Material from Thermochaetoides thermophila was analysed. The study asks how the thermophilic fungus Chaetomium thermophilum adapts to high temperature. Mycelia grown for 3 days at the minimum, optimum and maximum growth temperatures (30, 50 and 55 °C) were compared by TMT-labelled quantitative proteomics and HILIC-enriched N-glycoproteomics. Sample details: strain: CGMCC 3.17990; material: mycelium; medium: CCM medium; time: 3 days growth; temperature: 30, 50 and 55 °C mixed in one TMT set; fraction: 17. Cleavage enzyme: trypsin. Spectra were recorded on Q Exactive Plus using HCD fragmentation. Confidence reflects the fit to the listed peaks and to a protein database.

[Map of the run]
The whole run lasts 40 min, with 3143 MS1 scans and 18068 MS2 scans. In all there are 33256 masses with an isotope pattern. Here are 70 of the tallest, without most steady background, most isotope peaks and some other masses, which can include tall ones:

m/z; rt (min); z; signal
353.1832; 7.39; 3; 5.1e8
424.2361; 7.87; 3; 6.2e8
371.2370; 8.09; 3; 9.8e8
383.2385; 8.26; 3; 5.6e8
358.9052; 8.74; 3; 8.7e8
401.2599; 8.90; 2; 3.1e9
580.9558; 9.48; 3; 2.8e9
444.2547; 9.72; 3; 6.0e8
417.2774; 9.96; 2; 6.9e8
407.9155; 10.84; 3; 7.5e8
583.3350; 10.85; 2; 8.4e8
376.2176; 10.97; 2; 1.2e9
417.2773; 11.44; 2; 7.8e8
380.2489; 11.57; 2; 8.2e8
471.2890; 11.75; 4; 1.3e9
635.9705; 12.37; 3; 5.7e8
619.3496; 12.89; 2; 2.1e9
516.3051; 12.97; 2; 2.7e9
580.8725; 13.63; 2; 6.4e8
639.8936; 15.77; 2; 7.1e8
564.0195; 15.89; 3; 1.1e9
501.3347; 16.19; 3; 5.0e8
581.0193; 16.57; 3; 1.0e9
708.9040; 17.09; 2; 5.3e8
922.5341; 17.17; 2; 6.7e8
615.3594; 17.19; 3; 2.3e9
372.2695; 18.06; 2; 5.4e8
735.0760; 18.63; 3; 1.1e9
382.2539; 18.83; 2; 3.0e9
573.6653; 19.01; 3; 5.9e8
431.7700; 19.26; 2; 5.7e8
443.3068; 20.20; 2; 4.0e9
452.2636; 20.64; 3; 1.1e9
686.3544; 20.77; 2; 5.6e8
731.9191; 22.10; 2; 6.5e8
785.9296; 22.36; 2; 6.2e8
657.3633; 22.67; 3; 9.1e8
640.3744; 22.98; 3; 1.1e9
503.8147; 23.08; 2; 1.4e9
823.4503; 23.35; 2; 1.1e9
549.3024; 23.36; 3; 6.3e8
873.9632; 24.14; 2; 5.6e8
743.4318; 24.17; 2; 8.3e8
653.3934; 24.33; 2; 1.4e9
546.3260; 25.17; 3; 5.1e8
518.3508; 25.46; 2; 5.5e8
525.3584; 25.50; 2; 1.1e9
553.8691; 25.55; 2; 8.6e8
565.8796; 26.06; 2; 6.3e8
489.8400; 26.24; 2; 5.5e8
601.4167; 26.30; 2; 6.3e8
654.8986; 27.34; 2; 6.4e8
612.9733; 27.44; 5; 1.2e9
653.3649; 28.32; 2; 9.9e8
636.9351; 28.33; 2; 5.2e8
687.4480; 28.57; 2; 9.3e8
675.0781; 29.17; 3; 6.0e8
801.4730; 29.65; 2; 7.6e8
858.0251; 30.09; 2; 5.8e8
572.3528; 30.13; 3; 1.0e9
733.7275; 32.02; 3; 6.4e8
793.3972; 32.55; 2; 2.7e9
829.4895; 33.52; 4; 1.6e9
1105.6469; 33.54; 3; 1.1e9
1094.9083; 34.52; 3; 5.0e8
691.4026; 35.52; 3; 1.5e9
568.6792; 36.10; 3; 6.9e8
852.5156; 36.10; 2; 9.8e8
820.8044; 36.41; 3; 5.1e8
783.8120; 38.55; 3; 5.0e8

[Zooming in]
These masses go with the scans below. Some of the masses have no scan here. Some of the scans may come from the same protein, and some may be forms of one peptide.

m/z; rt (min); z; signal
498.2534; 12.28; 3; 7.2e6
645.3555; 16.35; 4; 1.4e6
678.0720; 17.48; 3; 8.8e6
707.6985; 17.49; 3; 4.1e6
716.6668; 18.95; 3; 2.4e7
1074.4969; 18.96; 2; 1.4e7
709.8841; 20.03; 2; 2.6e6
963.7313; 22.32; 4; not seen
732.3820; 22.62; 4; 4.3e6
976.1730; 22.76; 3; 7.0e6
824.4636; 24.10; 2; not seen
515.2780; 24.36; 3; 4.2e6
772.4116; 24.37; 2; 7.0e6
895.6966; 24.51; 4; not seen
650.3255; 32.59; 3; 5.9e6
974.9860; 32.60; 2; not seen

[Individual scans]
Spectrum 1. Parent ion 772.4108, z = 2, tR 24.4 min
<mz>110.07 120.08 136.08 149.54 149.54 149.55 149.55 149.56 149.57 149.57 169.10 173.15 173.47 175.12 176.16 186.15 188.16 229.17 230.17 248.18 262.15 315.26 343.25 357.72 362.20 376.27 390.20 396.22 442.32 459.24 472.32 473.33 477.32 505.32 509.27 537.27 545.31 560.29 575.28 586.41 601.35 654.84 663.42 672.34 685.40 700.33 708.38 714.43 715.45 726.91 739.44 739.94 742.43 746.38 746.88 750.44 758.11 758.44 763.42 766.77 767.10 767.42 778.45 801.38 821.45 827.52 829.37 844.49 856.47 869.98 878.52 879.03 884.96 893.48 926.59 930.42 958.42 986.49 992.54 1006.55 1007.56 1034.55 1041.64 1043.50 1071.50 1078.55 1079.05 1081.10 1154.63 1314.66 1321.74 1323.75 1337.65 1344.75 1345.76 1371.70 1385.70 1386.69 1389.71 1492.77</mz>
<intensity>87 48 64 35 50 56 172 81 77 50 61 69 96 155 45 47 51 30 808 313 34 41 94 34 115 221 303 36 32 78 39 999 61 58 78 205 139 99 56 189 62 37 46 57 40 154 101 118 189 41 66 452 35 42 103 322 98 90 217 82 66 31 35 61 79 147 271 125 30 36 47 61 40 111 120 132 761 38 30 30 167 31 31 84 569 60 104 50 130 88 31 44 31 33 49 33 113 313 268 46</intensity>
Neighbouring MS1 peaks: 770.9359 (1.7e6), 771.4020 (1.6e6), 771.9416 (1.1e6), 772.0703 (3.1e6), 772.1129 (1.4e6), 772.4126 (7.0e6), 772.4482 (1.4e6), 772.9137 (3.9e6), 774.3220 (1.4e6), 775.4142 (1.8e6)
What each peak is: 376.27 y1, 473.33 y2, 586.41 y3, 715.45 y4, 844.49 y5, 1007.56 y6, 1154.63 y7, 390.20 b1, 537.27 b2, 700.33 b3, 829.37 b4, 958.42 b5, 1071.50 b6, 362.20 a1, 509.27 a2, 672.34 a3, 801.38 a4, 930.42 a5, 1043.50 a6, 120.08 imm F, 136.08 imm Y, 230.17 whole tag
Suggested sequence: (tmt)-C(cam)FYEELPK(tmt), confident
Source protein: GOLD domain-containing protein (CTHT_0045130, G0S9A5, Chaetomium thermophilum)

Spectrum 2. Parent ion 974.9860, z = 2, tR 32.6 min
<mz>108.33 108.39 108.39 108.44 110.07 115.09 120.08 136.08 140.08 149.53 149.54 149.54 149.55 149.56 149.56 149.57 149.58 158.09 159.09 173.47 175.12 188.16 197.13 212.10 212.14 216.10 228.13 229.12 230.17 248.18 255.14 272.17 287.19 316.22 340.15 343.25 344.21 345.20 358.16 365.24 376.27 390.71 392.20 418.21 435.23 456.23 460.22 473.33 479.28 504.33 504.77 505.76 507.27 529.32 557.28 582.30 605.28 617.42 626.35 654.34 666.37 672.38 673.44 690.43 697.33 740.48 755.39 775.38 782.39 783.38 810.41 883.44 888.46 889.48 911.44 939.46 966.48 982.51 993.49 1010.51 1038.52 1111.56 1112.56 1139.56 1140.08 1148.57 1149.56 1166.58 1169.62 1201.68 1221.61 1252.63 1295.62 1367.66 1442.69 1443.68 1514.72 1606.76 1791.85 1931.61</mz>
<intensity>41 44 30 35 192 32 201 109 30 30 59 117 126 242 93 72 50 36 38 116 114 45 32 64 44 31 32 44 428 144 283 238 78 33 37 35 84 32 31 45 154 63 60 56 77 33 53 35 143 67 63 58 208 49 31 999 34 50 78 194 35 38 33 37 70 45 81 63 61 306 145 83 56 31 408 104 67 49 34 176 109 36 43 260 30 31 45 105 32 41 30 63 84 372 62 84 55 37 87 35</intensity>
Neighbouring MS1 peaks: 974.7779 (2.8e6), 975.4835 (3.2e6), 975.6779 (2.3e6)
What each peak is: 175.12 y1, 272.17 y2, 435.23 y3, 582.30 y4, 697.33 y5, 810.41 y6, 939.46 y7, 1038.52 y8, 1166.58 y9, 1295.62 y10, 1442.69 y11, 287.19 b1, 344.21 b2, 507.27 b3, 654.34 b4, 783.38 b5, 911.44 b6, 1010.51 b7, 1139.56 b8, 1252.63 b9, 1367.66 b10, 1514.72 b11, 158.09 y1-NH3, 255.14 y2-NH3, 418.21 y3-NH3, 1148.57 y9-H2O, 1149.56 y9-NH3, 993.49 b7-NH3, 316.22 a2, 479.28 a3, 626.35 a4, 755.39 a5, 982.51 a7, 1111.56 a8, 966.48 precursor-NH3++, 228.13 QV internal, 229.12 VE internal, 340.15 EID-H2O internal, 358.16 EID internal, 120.08 imm F, 136.08 imm Y, 230.17 whole tag, 1112.56 a8 isotope, 1443.68 y11 isotope
Suggested sequence: (tmt)-GGYFEQVEIDFYPR, confident
Source protein: Methyltransferase-like protein (CTHT_0058360, G0SCT5, Chaetomium thermophilum)

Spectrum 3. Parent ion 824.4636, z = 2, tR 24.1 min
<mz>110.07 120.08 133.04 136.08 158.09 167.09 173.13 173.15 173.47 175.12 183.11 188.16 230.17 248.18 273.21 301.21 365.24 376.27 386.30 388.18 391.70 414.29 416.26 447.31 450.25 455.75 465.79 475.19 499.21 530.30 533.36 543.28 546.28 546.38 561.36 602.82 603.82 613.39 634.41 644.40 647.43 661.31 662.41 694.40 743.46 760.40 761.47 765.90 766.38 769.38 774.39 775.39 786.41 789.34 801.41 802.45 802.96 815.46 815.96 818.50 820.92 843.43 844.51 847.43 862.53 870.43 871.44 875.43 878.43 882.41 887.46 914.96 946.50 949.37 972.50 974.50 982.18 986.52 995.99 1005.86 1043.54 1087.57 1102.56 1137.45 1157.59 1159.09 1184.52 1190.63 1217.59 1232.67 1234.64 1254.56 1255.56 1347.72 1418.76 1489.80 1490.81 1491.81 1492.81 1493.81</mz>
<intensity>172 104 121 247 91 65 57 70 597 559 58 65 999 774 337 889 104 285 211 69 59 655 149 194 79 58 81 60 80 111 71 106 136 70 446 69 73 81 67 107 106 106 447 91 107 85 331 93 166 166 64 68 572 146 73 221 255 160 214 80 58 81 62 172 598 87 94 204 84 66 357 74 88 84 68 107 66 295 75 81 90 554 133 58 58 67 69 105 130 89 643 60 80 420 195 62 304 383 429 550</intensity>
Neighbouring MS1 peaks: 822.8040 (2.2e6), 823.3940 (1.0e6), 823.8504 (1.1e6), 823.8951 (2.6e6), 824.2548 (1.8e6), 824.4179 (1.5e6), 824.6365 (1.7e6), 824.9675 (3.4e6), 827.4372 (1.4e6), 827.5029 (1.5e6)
What each peak is: 175.12 y1, 416.26 y3, 786.41 y7, 887.46 y8, 986.52 y9, 1087.57 y10, 1234.64 y11, 1347.72 y12, 301.21 b1, 414.29 b2, 561.36 b3, 662.41 b4, 761.47 b5, 862.53 b6, 1232.67 b10, 158.09 y1-NH3, 769.38 y7-NH3, 870.43 y8-NH3, 644.40 b4-H2O, 743.46 b5-H2O, 844.51 b6-H2O, 273.21 a1, 386.30 a2, 533.36 a3, 634.41 a4, 815.46 precursor-H2O++, 499.21 PGSEQ internal, 120.08 imm F, 230.17 whole tag, 815.96 precursor-H2O++ isotope, 871.44 y8-NH3 isotope
Suggested sequence: (tmt)-AIFTVTPGSEQIR, confident
Source protein: Aconitate hydratase, mitochondrial (CTHT_0048840, G0SB45, Chaetomium thermophilum)

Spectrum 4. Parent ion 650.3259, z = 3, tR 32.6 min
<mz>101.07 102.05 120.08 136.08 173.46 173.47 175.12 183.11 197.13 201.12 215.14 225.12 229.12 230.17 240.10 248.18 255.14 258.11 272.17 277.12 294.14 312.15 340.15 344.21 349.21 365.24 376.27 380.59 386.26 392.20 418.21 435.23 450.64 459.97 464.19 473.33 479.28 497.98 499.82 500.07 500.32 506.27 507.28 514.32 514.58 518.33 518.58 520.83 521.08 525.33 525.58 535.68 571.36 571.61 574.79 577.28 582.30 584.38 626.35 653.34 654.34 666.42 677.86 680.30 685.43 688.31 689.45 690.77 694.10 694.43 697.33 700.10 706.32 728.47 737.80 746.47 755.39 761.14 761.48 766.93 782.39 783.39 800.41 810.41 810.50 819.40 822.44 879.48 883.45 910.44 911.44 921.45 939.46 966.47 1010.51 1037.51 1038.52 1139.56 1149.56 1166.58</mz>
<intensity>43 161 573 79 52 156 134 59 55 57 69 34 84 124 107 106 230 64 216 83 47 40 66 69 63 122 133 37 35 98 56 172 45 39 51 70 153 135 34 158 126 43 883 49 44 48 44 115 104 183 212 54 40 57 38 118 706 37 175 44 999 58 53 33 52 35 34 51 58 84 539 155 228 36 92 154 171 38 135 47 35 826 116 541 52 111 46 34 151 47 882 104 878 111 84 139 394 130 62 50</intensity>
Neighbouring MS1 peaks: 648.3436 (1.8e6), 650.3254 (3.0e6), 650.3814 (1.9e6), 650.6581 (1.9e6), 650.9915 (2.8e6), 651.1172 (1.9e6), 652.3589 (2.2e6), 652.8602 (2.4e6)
Same neutral mass as scan 2, at another charge and at about the same time. Shared peaks include scan 2's y2, y3, y4, y5, y6, y7, y8 and y9.
What each peak is: 175.12 y1, 272.17 y2, 435.23 y3, 582.30 y4, 697.33 y5, 810.41 y6, 939.46 y7, 1038.52 y8, 1166.58 y9, 344.21 b2, 507.28 b3, 654.34 b4, 783.39 b5, 911.44 b6, 1010.51 b7, 1139.56 b8, 255.14 y2-NH3, 418.21 y3-NH3, 680.30 y5-NH3, 921.45 y7-H2O, 1149.56 y9-NH3, 574.79 y9-H2O++, 479.28 a3, 626.35 a4, 755.39 a5, 883.45 a6, 201.12 VE-CO internal, 229.12 VE internal, 240.10 EQ-H2O internal, 258.11 EQ internal, 277.12 FE internal, 101.07 imm Q, 102.05 imm E, 120.08 imm F, 136.08 imm Y, 230.17 whole tag
Suggested sequence: (tmt)-GGYFEQVEIDFYPR, confident
Source protein: Methyltransferase-like protein (CTHT_0058360, G0SCT5, Chaetomium thermophilum)

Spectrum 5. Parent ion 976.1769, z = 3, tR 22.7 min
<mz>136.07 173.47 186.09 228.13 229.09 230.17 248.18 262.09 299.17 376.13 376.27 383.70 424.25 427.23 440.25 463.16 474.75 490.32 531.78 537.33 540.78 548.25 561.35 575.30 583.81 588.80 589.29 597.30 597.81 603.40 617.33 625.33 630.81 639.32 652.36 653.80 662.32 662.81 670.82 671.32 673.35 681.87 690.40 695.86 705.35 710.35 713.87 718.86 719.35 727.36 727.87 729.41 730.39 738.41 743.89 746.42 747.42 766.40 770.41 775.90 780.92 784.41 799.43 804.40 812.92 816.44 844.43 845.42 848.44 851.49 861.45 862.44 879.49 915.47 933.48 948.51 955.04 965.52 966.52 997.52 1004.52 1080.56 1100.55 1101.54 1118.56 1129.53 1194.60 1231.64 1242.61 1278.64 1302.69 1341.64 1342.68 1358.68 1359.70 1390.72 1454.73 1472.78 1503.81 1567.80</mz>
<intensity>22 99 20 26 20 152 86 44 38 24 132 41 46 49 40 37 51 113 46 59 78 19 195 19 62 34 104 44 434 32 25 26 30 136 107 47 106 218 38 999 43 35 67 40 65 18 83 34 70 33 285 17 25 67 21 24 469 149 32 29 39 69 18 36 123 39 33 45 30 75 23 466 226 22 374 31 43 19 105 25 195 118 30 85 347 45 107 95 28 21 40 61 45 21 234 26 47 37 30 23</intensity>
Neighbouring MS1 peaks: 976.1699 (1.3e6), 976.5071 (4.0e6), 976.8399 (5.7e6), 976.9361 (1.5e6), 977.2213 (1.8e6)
What each peak is: 376.27 y1, 490.32 y2, 561.35 y3, 690.40 y4, 747.42 y5, 862.44 y6, 933.48 y7, 1004.52 y8, 1118.56 y9, 1231.64 y10, 1302.69 y11, 1359.70 y12, 1472.78 y13, 424.25 b2, 537.33 b3, 652.36 b4, 766.40 b5, 383.70 b5++, 879.49 b6, 440.25 b6++, 966.52 b7, 1080.56 b8, 540.78 b8++, 1194.60 b9, 597.81 b9++, 1341.64 b10, 671.32 b10++, 1454.73 b11, 727.87 b11++, 1567.80 b12, 784.41 b12++, 812.92 b13++, 848.44 b14++, 997.52 b17++, 729.41 y5-H2O, 730.39 y5-NH3, 844.43 y6-H2O, 845.42 y6-NH3, 915.47 y7-H2O, 1100.55 y9-H2O, 1101.54 y9-NH3, 1342.68 y12-NH3, 948.51 b7-H2O, 474.75 b7-H2O++, 531.78 b8-H2O++, 588.80 b9-H2O++, 589.29 b9-NH3++, 662.32 b10-H2O++, 662.81 b10-NH3++, 1390.72 b11-CH4SO, 718.86 b11-H2O++, 719.35 b11-NH3++, 1503.81 b12-CH4SO, 775.90 b12-NH3++, 804.40 b13-NH3++, 738.41 a5, 851.49 a6, 186.09 NA internal, 228.13 NI internal, 229.09 NN internal, 262.09 NM(ox) internal, 299.17 AIN internal, 376.13 NNM(ox) internal, 463.16 SNNM(ox) internal, 230.17 whole tag
Suggested sequence: (tmt)-GHLDNISNNM(ox)LIGAINAAN(deam)GEANK(tmt), confident
Source protein: Aconitate hydratase, mitochondrial (CTHT_0048840, G0SB45, Chaetomium thermophilum)

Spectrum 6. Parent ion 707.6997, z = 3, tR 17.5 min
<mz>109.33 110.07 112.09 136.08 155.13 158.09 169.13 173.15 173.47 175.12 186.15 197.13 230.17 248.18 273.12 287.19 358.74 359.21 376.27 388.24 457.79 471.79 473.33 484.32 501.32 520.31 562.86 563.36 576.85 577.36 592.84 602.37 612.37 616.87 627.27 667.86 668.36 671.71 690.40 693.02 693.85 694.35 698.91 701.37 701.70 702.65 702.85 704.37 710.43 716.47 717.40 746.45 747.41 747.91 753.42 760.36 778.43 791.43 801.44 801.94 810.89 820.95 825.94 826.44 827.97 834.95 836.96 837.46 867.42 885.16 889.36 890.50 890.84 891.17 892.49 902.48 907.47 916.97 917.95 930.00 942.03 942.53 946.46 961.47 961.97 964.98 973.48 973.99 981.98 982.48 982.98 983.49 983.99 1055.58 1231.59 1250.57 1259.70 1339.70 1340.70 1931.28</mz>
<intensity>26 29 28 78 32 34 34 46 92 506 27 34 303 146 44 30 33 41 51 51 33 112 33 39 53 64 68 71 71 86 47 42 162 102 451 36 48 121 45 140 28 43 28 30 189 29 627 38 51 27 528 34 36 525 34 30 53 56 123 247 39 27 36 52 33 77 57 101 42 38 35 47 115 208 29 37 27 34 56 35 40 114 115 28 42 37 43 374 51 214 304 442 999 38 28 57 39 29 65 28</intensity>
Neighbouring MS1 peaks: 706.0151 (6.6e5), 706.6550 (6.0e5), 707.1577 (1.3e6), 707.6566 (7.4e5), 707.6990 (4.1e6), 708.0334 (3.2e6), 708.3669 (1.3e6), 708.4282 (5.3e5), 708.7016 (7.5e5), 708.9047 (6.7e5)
What each peak is: 175.12 y1, 627.27 y5, 889.36 y7, 702.85 y10++, 760.36 y11++, 810.89 y12++, 867.42 y13++, 917.95 y14++, 287.19 b1, 388.24 b2, 501.32 b3, 602.37 b4, 717.40 b5, 616.87 b8++, 690.40 b9++, 747.91 b10++, 791.43 b11++, 834.95 b12++, 973.99 b14++, 158.09 y1-NH3, 273.12 y2-NH3, 693.85 y10-H2O++, 825.94 b12-H2O++, 907.47 b13-H2O++, 964.98 b14-H2O++, 473.33 a3, 701.70 precursor-H2O+++, 112.09 imm R-NH3, 136.08 imm Y, 230.17 whole tag, 694.35 y10-H2O++ isotope, 826.44 b12-H2O++ isotope
Suggested sequence: (tmt)-GTLTDGTK(tmt)FDSSYDR, confident
Source protein: peptidylprolyl isomerase (CTHT_0068320, G0SH14, Chaetomium thermophilum)

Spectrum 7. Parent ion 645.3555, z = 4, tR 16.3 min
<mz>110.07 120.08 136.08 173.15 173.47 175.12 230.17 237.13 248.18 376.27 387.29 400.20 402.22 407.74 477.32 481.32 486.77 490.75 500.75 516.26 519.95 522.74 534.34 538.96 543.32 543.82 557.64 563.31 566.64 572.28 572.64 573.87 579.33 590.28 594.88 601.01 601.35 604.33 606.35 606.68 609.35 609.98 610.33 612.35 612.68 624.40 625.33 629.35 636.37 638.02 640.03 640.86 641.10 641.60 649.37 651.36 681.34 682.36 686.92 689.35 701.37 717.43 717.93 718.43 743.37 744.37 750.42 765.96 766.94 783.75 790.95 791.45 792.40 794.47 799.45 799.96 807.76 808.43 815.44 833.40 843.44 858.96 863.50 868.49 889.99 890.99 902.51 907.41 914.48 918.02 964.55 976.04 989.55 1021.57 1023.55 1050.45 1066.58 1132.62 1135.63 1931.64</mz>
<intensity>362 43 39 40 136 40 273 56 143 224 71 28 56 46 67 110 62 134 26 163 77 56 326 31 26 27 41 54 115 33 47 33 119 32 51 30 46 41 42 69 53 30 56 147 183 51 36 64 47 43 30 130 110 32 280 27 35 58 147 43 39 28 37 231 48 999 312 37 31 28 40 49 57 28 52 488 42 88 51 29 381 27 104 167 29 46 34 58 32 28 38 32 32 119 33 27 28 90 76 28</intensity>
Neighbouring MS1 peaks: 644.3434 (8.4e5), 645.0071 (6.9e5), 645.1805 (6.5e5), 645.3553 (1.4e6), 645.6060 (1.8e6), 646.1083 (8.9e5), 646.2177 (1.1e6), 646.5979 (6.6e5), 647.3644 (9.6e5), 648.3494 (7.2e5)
What each peak is: no assignments
Suggested sequence: no reliable match

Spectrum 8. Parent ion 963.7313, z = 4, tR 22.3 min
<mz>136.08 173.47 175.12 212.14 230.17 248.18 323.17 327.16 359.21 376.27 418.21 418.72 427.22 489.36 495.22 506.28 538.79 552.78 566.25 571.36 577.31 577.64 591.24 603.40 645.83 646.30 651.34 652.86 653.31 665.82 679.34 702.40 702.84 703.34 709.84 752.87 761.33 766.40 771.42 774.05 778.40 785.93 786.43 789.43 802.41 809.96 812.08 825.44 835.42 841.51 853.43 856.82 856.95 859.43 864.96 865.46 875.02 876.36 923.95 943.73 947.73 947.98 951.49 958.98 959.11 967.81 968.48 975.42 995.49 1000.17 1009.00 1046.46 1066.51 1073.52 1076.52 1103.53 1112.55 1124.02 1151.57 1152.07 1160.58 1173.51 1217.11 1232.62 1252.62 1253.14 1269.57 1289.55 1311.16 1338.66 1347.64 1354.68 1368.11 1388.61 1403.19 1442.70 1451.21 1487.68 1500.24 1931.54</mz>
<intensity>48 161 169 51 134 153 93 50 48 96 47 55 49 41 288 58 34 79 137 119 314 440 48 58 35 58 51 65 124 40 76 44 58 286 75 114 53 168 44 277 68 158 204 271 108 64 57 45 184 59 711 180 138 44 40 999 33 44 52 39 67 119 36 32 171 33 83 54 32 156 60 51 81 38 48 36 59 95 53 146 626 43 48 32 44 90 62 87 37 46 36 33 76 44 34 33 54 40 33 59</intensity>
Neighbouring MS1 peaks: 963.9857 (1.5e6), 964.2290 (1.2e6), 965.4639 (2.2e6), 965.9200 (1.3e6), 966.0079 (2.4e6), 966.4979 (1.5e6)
What each peak is: 175.12 y1, 841.51 y5, 652.86 y9++, 865.46 y13++, 577.31 y13+++, 1076.52 y17++, 1160.58 y19++, 774.05 y19+++, 1217.11 y20++, 835.42 y21+++, 1338.66 y23++, 1451.21 y25++, 967.81 y25+++, 1000.17 y26+++, 359.21 b1, 506.28 b2, 653.31 b3, 766.40 b4, 853.43 b5, 1232.62 b9, 1347.64 b10, 856.95 y13-NH3++, 995.49 y15-H2O++, 1103.53 y18-NH3++, 1151.57 y19-H2O++, 1152.07 y19-NH3++, 1442.70 y25-NH3++, 702.40 b4-CH4SO, 789.43 b5-CH4SO, 1354.68 b11-CH4SO, 825.44 a5, 958.98 precursor-H2O++++, 323.17 PPQ internal, 495.22 PPQGD internal, 566.25 PPQGDA internal, 591.24 PAGSYD internal, 136.08 imm Y, 230.17 whole tag, 577.64 y13+++ isotope
Suggested sequence: (tmt)-EFM(ox)LSPPQGDALPAGSYDPGRDTYQAPPK(tmt)DR selected as M+1, confident
Source protein: Aconitate hydratase, mitochondrial (CTHT_0048840, G0SB45, Chaetomium thermophilum)

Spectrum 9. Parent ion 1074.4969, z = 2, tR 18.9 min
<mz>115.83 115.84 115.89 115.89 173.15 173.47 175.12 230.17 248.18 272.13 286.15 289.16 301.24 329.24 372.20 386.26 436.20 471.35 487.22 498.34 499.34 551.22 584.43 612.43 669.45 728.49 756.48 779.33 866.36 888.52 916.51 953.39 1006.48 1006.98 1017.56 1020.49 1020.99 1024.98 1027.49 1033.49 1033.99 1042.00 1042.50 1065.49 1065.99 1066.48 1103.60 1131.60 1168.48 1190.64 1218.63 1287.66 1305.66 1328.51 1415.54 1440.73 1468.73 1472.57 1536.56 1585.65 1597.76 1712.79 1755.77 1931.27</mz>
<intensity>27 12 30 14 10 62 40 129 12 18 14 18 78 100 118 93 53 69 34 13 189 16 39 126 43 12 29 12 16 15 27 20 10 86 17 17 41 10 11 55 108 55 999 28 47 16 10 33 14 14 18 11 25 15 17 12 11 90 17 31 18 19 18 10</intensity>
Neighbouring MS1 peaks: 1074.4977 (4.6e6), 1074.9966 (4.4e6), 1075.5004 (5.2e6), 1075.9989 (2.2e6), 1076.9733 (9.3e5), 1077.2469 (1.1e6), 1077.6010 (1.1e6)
What each peak is: 175.12 y1, 289.16 y2, 436.20 y3, 551.22 y4, 1536.56 y13, 329.24 b1, 386.26 b2, 499.34 b3, 612.43 b4, 669.45 b5, 756.48 b6, 916.51 b7, 1017.56 b8, 1131.60 b9, 1218.63 b10, 1305.66 b11, 1468.73 b12, 1597.76 b13, 1712.79 b14, 272.13 y2-NH3, 372.20 y3-CH4SO, 487.22 y4-CH4SO, 779.33 y6-CH4SO, 866.36 y7-CH4SO, 953.39 y8-CH4SO, 1168.48 y10-CH4SO, 1328.51 y11-CH4SO, 1415.54 y12-CH4SO, 1472.57 y13-CH4SO, 1585.65 y14-CH4SO, 1755.77 y16-CH4SO, 1287.66 b11-H2O, 301.24 a1, 471.35 a3, 584.43 a4, 728.49 a6, 888.52 a7, 1103.60 a9, 1190.64 a10, 1440.73 a12, 1042.50 precursor-CH4SO++, 1065.49 precursor-H2O++, 1065.99 precursor-NH3++, 230.17 whole tag
Suggested sequence: (tmt)-VGLIGSC(cam)TNSSYEDM(ox)NR, confident
Source protein: Aconitate hydratase, mitochondrial (CTHT_0048840, G0SB45, Chaetomium thermophilum)

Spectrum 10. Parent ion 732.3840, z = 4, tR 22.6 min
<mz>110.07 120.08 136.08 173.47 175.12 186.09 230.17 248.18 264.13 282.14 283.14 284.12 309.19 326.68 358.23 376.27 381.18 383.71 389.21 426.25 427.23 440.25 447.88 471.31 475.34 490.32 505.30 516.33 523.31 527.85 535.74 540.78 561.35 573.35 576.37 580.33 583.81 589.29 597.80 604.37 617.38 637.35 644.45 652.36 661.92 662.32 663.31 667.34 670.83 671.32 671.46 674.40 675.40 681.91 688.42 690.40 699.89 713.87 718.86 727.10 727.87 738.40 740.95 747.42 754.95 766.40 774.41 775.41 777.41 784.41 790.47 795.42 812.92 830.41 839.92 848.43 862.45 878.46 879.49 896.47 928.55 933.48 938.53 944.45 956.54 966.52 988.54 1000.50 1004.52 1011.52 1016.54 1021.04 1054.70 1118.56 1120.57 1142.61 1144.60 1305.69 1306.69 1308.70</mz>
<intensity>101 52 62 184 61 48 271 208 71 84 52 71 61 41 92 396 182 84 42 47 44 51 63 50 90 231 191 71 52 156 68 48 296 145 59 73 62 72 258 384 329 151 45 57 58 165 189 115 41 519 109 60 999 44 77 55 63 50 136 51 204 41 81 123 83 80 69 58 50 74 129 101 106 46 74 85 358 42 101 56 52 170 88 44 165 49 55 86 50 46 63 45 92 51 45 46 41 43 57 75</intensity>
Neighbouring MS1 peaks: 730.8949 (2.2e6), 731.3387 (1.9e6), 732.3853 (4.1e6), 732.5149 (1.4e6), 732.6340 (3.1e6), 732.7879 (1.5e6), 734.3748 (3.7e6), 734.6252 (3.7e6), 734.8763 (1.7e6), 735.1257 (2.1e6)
The same neutral mass as scan 5, in a different charge state and at about the same time. The peaks in common include scan 5's y2, y3, y4, y5, y6, y7, y8 and y9.
What each peak is: 376.27 y1, 490.32 y2, 561.35 y3, 690.40 y4, 747.42 y5, 862.45 y6, 933.48 y7, 1004.52 y8, 1118.56 y9, 652.36 b4, 326.68 b4++, 766.40 b5, 383.71 b5++, 879.49 b6, 440.25 b6++, 966.52 b7, 540.78 b8++, 597.80 b9++, 671.32 b10++, 727.87 b11++, 784.41 b12++, 812.92 b13++, 848.43 b14++, 589.29 b9-NH3++, 662.32 b10-H2O++, 718.86 b11-H2O++, 775.41 b12-H2O++, 839.92 b14-NH3++, 896.47 b15-NH3++, 938.53 a7, 110.07 imm H, 230.17 whole tag
Suggested sequence: (tmt)-GHLDNISNNM(ox)LIGAINAAN(deam)GEANK(tmt), confident
Source protein: Aconitate hydratase, mitochondrial (CTHT_0048840, G0SB45, Chaetomium thermophilum)

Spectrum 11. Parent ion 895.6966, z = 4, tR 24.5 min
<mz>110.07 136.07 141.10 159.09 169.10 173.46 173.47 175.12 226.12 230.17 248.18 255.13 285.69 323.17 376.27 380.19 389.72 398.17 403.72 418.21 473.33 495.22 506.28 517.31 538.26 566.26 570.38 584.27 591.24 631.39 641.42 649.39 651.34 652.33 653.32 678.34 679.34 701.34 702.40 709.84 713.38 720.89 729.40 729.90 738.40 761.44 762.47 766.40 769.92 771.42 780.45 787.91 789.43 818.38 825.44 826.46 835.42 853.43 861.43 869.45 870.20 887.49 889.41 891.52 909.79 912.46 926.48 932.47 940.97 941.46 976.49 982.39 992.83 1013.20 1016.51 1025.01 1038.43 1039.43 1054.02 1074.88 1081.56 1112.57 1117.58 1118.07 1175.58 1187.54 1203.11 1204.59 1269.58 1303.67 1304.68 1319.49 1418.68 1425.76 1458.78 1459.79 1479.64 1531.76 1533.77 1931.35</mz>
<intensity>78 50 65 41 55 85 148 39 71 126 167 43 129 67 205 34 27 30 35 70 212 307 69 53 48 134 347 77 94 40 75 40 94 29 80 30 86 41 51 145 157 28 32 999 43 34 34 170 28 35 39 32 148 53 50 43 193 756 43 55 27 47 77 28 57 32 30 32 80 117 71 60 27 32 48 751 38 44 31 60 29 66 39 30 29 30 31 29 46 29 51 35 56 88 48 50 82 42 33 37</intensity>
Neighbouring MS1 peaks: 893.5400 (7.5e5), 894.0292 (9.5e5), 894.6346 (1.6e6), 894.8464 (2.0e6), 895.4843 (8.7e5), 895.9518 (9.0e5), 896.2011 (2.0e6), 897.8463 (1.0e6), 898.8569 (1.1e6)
What each peak is: 376.27 y1, 473.33 y2, 570.38 y3, 285.69 y3++, 641.42 y4, 1458.78 y11, 729.90 y11++, 912.46 y14++, 940.97 y15++, 976.49 y16++, 1025.01 y17++, 1081.56 y18++, 909.79 y24+++, 506.28 b2, 653.32 b3, 766.40 b4, 853.43 b5, 1175.58 b8, 1418.68 b11, 1531.76 b12, 720.89 y11-H2O++, 702.40 b4-CH4SO, 789.43 b5-CH4SO, 835.42 b5-H2O, 932.47 b6-H2O, 738.40 a4, 825.44 a5, 141.10 PA-CO internal, 169.10 PA internal, 226.12 PQ internal, 323.17 PPQ internal, 380.19 PPQG internal, 398.17 PQGD internal, 495.22 PPQGD internal, 566.26 PPQGDA internal, 591.24 PAGSYD internal, 136.07 imm Y, 230.17 whole tag, 941.46 y15++ isotope, 1459.79 y11 isotope
Suggested sequence: (tmt)-EFM(ox)LSPPQGDALPAGSYDPGRDTYQAPPK(tmt), confident
Source protein: Aconitate hydratase, mitochondrial (CTHT_0048840, G0SB45, Chaetomium thermophilum)

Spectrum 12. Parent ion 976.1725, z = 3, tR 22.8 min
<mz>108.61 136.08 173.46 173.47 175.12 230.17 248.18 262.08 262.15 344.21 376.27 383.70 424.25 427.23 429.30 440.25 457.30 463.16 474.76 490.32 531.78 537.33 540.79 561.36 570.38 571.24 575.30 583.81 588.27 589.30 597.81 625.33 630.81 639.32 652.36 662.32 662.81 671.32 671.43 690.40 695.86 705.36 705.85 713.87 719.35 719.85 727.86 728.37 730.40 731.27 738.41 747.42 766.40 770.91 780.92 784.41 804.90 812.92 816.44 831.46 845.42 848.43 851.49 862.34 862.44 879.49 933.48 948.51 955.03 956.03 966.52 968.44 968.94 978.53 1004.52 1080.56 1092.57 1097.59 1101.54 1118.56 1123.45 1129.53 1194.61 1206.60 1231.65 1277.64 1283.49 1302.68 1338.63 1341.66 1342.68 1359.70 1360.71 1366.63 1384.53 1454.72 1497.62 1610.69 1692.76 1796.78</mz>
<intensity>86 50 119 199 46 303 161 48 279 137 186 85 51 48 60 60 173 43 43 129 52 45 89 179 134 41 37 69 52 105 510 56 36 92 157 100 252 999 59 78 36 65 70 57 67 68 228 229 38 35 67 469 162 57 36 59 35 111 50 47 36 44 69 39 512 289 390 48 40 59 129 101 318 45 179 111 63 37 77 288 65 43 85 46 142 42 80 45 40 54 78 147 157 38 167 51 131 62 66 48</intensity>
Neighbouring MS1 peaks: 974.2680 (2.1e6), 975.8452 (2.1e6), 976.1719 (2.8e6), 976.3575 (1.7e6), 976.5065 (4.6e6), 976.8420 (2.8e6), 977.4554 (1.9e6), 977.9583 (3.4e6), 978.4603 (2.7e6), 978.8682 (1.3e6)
The same neutral mass as scan 10, in a different charge state and at about the same time. Shared peaks include that scan's y2, y3, y4, y5, y6, y7, y8 and y9.
What each peak is: 376.27 y1, 490.32 y2, 561.36 y3, 690.40 y4, 747.42 y5, 862.44 y6, 933.48 y7, 1004.52 y8, 1118.56 y9, 1231.65 y10, 1302.68 y11, 1359.70 y12, 424.25 b2, 537.33 b3, 652.36 b4, 766.40 b5, 383.70 b5++, 879.49 b6, 440.25 b6++, 966.52 b7, 1080.56 b8, 540.79 b8++, 1194.61 b9, 597.81 b9++, 671.32 b10++, 1454.72 b11, 727.86 b11++, 784.41 b12++, 812.92 b13++, 848.43 b14++, 730.40 y5-NH3, 845.42 y6-NH3, 1101.54 y9-NH3, 1342.68 y12-NH3, 948.51 b7-H2O, 474.76 b7-H2O++, 531.78 b8-H2O++, 589.30 b9-NH3++, 1277.64 b10-CH4SO, 662.32 b10-H2O++, 662.81 b10-NH3++, 719.35 b11-NH3++, 738.41 a5, 851.49 a6, 262.08 NM(ox) internal, 463.16 SNNM(ox) internal, 230.17 whole tag, 719.85 b11-NH3++ isotope, 728.37 b11++ isotope, 1360.71 y12 isotope
Suggested sequence: (tmt)-GHLDNISNNM(ox)LIGAINAAN(deam)GEANK(tmt), confident
Source protein: Aconitate hydratase, mitochondrial (CTHT_0048840, G0SB45, Chaetomium thermophilum)

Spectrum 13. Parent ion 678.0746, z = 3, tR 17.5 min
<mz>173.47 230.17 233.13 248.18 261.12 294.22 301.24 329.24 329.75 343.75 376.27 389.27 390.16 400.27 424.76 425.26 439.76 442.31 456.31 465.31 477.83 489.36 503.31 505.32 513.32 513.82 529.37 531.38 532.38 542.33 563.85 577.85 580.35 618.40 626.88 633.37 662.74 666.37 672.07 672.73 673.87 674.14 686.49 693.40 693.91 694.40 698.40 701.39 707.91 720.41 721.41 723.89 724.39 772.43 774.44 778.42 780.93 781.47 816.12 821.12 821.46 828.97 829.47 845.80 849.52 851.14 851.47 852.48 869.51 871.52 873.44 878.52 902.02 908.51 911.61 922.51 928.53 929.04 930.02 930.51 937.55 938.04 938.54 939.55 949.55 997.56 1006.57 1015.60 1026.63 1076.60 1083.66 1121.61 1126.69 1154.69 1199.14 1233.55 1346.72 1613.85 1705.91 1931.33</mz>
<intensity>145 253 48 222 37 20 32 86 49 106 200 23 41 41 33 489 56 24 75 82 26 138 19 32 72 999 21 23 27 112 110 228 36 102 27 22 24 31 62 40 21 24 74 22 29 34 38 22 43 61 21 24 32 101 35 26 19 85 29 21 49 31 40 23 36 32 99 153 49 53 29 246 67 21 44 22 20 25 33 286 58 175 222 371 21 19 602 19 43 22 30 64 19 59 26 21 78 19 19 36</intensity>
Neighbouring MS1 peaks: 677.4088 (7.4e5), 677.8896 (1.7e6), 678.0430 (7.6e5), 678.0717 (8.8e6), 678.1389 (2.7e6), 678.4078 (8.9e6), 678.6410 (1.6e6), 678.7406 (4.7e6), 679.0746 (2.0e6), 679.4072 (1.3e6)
What each peak is: 376.27 y1, 489.36 y2, 618.40 y3, 781.47 y4, 878.52 y5, 439.76 y5++, 949.55 y6, 1006.57 y7, 1121.61 y8, 1346.72 y10, 852.48 y11++, 329.24 b1, 686.49 b2, 343.75 b2++, 911.61 b4, 456.31 b4++, 1026.63 b5, 513.82 b5++, 1083.66 b6, 542.33 b6++, 1154.69 b7, 577.85 b7++, 707.91 b9++, 772.43 b10++, 828.97 b11++, 301.24 a1, 1126.69 a7, 672.07 precursor-H2O+++, 233.13 PY-CO internal, 261.12 PY internal, 390.16 PYE internal, 698.40 K(tmt)PQN(deam) internal, 230.17 whole tag, 829.47 b11++ isotope
Suggested sequence: (tmt)-VK(tmt)PQN(deam)GAPYEIK(tmt), confident
Source protein: Aconitate hydratase, mitochondrial (CTHT_0048840, G0SB45, Chaetomium thermophilum)

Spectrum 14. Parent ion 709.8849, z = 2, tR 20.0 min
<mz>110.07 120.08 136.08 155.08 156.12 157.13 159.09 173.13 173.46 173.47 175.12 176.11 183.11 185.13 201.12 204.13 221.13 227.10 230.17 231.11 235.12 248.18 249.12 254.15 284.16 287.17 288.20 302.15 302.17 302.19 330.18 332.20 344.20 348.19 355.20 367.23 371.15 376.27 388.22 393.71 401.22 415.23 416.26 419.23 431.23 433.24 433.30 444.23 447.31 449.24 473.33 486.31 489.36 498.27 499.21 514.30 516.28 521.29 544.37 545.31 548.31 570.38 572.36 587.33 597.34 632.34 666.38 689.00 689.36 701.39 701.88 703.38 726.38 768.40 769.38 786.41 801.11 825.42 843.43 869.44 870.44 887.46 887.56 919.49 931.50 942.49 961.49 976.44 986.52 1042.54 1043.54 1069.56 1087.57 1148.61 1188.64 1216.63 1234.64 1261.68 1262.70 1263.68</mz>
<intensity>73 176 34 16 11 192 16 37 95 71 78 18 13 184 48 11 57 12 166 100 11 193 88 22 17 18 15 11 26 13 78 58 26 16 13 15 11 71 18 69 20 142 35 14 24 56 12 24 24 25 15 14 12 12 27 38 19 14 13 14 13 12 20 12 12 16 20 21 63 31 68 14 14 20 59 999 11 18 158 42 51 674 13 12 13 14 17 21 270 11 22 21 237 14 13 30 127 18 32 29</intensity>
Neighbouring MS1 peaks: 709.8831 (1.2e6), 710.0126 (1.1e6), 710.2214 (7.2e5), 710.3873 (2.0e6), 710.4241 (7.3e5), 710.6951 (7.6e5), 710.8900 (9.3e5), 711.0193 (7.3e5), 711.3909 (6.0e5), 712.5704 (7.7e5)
Compared with scan 3, this peptide measures about 229.16 Da lighter. The peaks in common include that scan's y1, y3, y7, y8, y9, y10 and y11. Shifted by that mass: scan 3's b2 to 185.13, b3 to 332.20, b4 to 433.24.
What each peak is: 175.12 y1, 288.20 y2, 416.26 y3, 545.31 y4, 632.34 y5, 689.36 y6, 786.41 y7, 393.71 y7++, 887.46 y8, 444.23 y8++, 986.52 y9, 1087.57 y10, 1234.64 y11, 185.13 b2, 332.20 b3, 433.24 b4, 768.40 y7-H2O, 769.38 y7-NH3, 869.44 y8-H2O, 1069.56 y10-H2O, 1216.63 y11-H2O, 415.23 b4-H2O, 514.30 b5-H2O, 157.13 a2, 155.08 PG internal, 173.13 TV-CO internal, 183.11 TV-H2O internal, 201.12 TV internal, 221.13 FT-CO internal, 231.11 FT-H2O internal, 249.12 FT internal, 284.16 TVT-H2O internal, 302.17 TVT internal, 330.18 FTV-H2O internal, 348.19 FTV internal, 355.20 VTPG internal, 371.15 PGSE internal, 449.24 FTVT internal, 499.21 PGSEQ internal, 120.08 imm F
Suggested sequence: AIFTVTPGSEQIR, confident
Source protein: Aconitate hydratase, mitochondrial (CTHT_0048840, G0SB45, Chaetomium thermophilum)

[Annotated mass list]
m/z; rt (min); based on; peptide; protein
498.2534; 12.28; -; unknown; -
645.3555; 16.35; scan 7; unknown; -
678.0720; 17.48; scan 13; (tmt)-VK(tmt)PQN(deam)GAPYEIK(tmt); Aconitate hydratase, mitochondrial (G0SB45)
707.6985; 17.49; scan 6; (tmt)-GTLTDGTK(tmt)FDSSYDR; peptidylprolyl isomerase (G0SH14)
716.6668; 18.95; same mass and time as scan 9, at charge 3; (tmt)-VGLIGSC(cam)TNSSYEDM(ox)NR; Aconitate hydratase, mitochondrial (G0SB45)
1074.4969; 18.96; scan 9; (tmt)-VGLIGSC(cam)TNSSYEDM(ox)NR; Aconitate hydratase, mitochondrial (G0SB45)
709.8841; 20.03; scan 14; AIFTVTPGSEQIR; Aconitate hydratase, mitochondrial (G0SB45)
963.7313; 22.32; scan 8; (tmt)-EFM(ox)LSPPQGDALPAGSYDPGRDTYQAPPK(tmt)DR selected as M+1; Aconitate hydratase, mitochondrial (G0SB45)
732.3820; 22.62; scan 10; (tmt)-GHLDNISNNM(ox)LIGAINAAN(deam)GEANK(tmt); Aconitate hydratase, mitochondrial (G0SB45)
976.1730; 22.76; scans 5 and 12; (tmt)-GHLDNISNNM(ox)LIGAINAAN(deam)GEANK(tmt); Aconitate hydratase, mitochondrial (G0SB45)
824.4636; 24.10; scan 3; (tmt)-AIFTVTPGSEQIR; Aconitate hydratase, mitochondrial (G0SB45)
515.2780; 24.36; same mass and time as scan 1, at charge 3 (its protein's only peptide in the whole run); (tmt)-C(cam)FYEELPK(tmt); GOLD domain-containing protein (G0S9A5) (rests on one peptide)
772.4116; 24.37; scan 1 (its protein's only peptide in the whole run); (tmt)-C(cam)FYEELPK(tmt); GOLD domain-containing protein (G0S9A5) (rests on one peptide)
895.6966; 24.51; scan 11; (tmt)-EFM(ox)LSPPQGDALPAGSYDPGRDTYQAPPK(tmt); Aconitate hydratase, mitochondrial (G0SB45)
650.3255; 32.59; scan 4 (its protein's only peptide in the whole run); (tmt)-GGYFEQVEIDFYPR; Methyltransferase-like protein (G0SCT5) (rests on one peptide)
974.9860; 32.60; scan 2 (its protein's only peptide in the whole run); (tmt)-GGYFEQVEIDFYPR; Methyltransferase-like protein (G0SCT5) (rests on one peptide)

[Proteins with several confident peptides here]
- Scans 3, 5, 8, 9, 10, 11, 12, 13 and 14: 6 peptides of Aconitate hydratase, mitochondrial (CTHT_0048840, G0SB45, Chaetomium thermophilum). These scans cover residues 363-379, 396-408, 505-535, 592-615 and 725-736 of its 764 residues.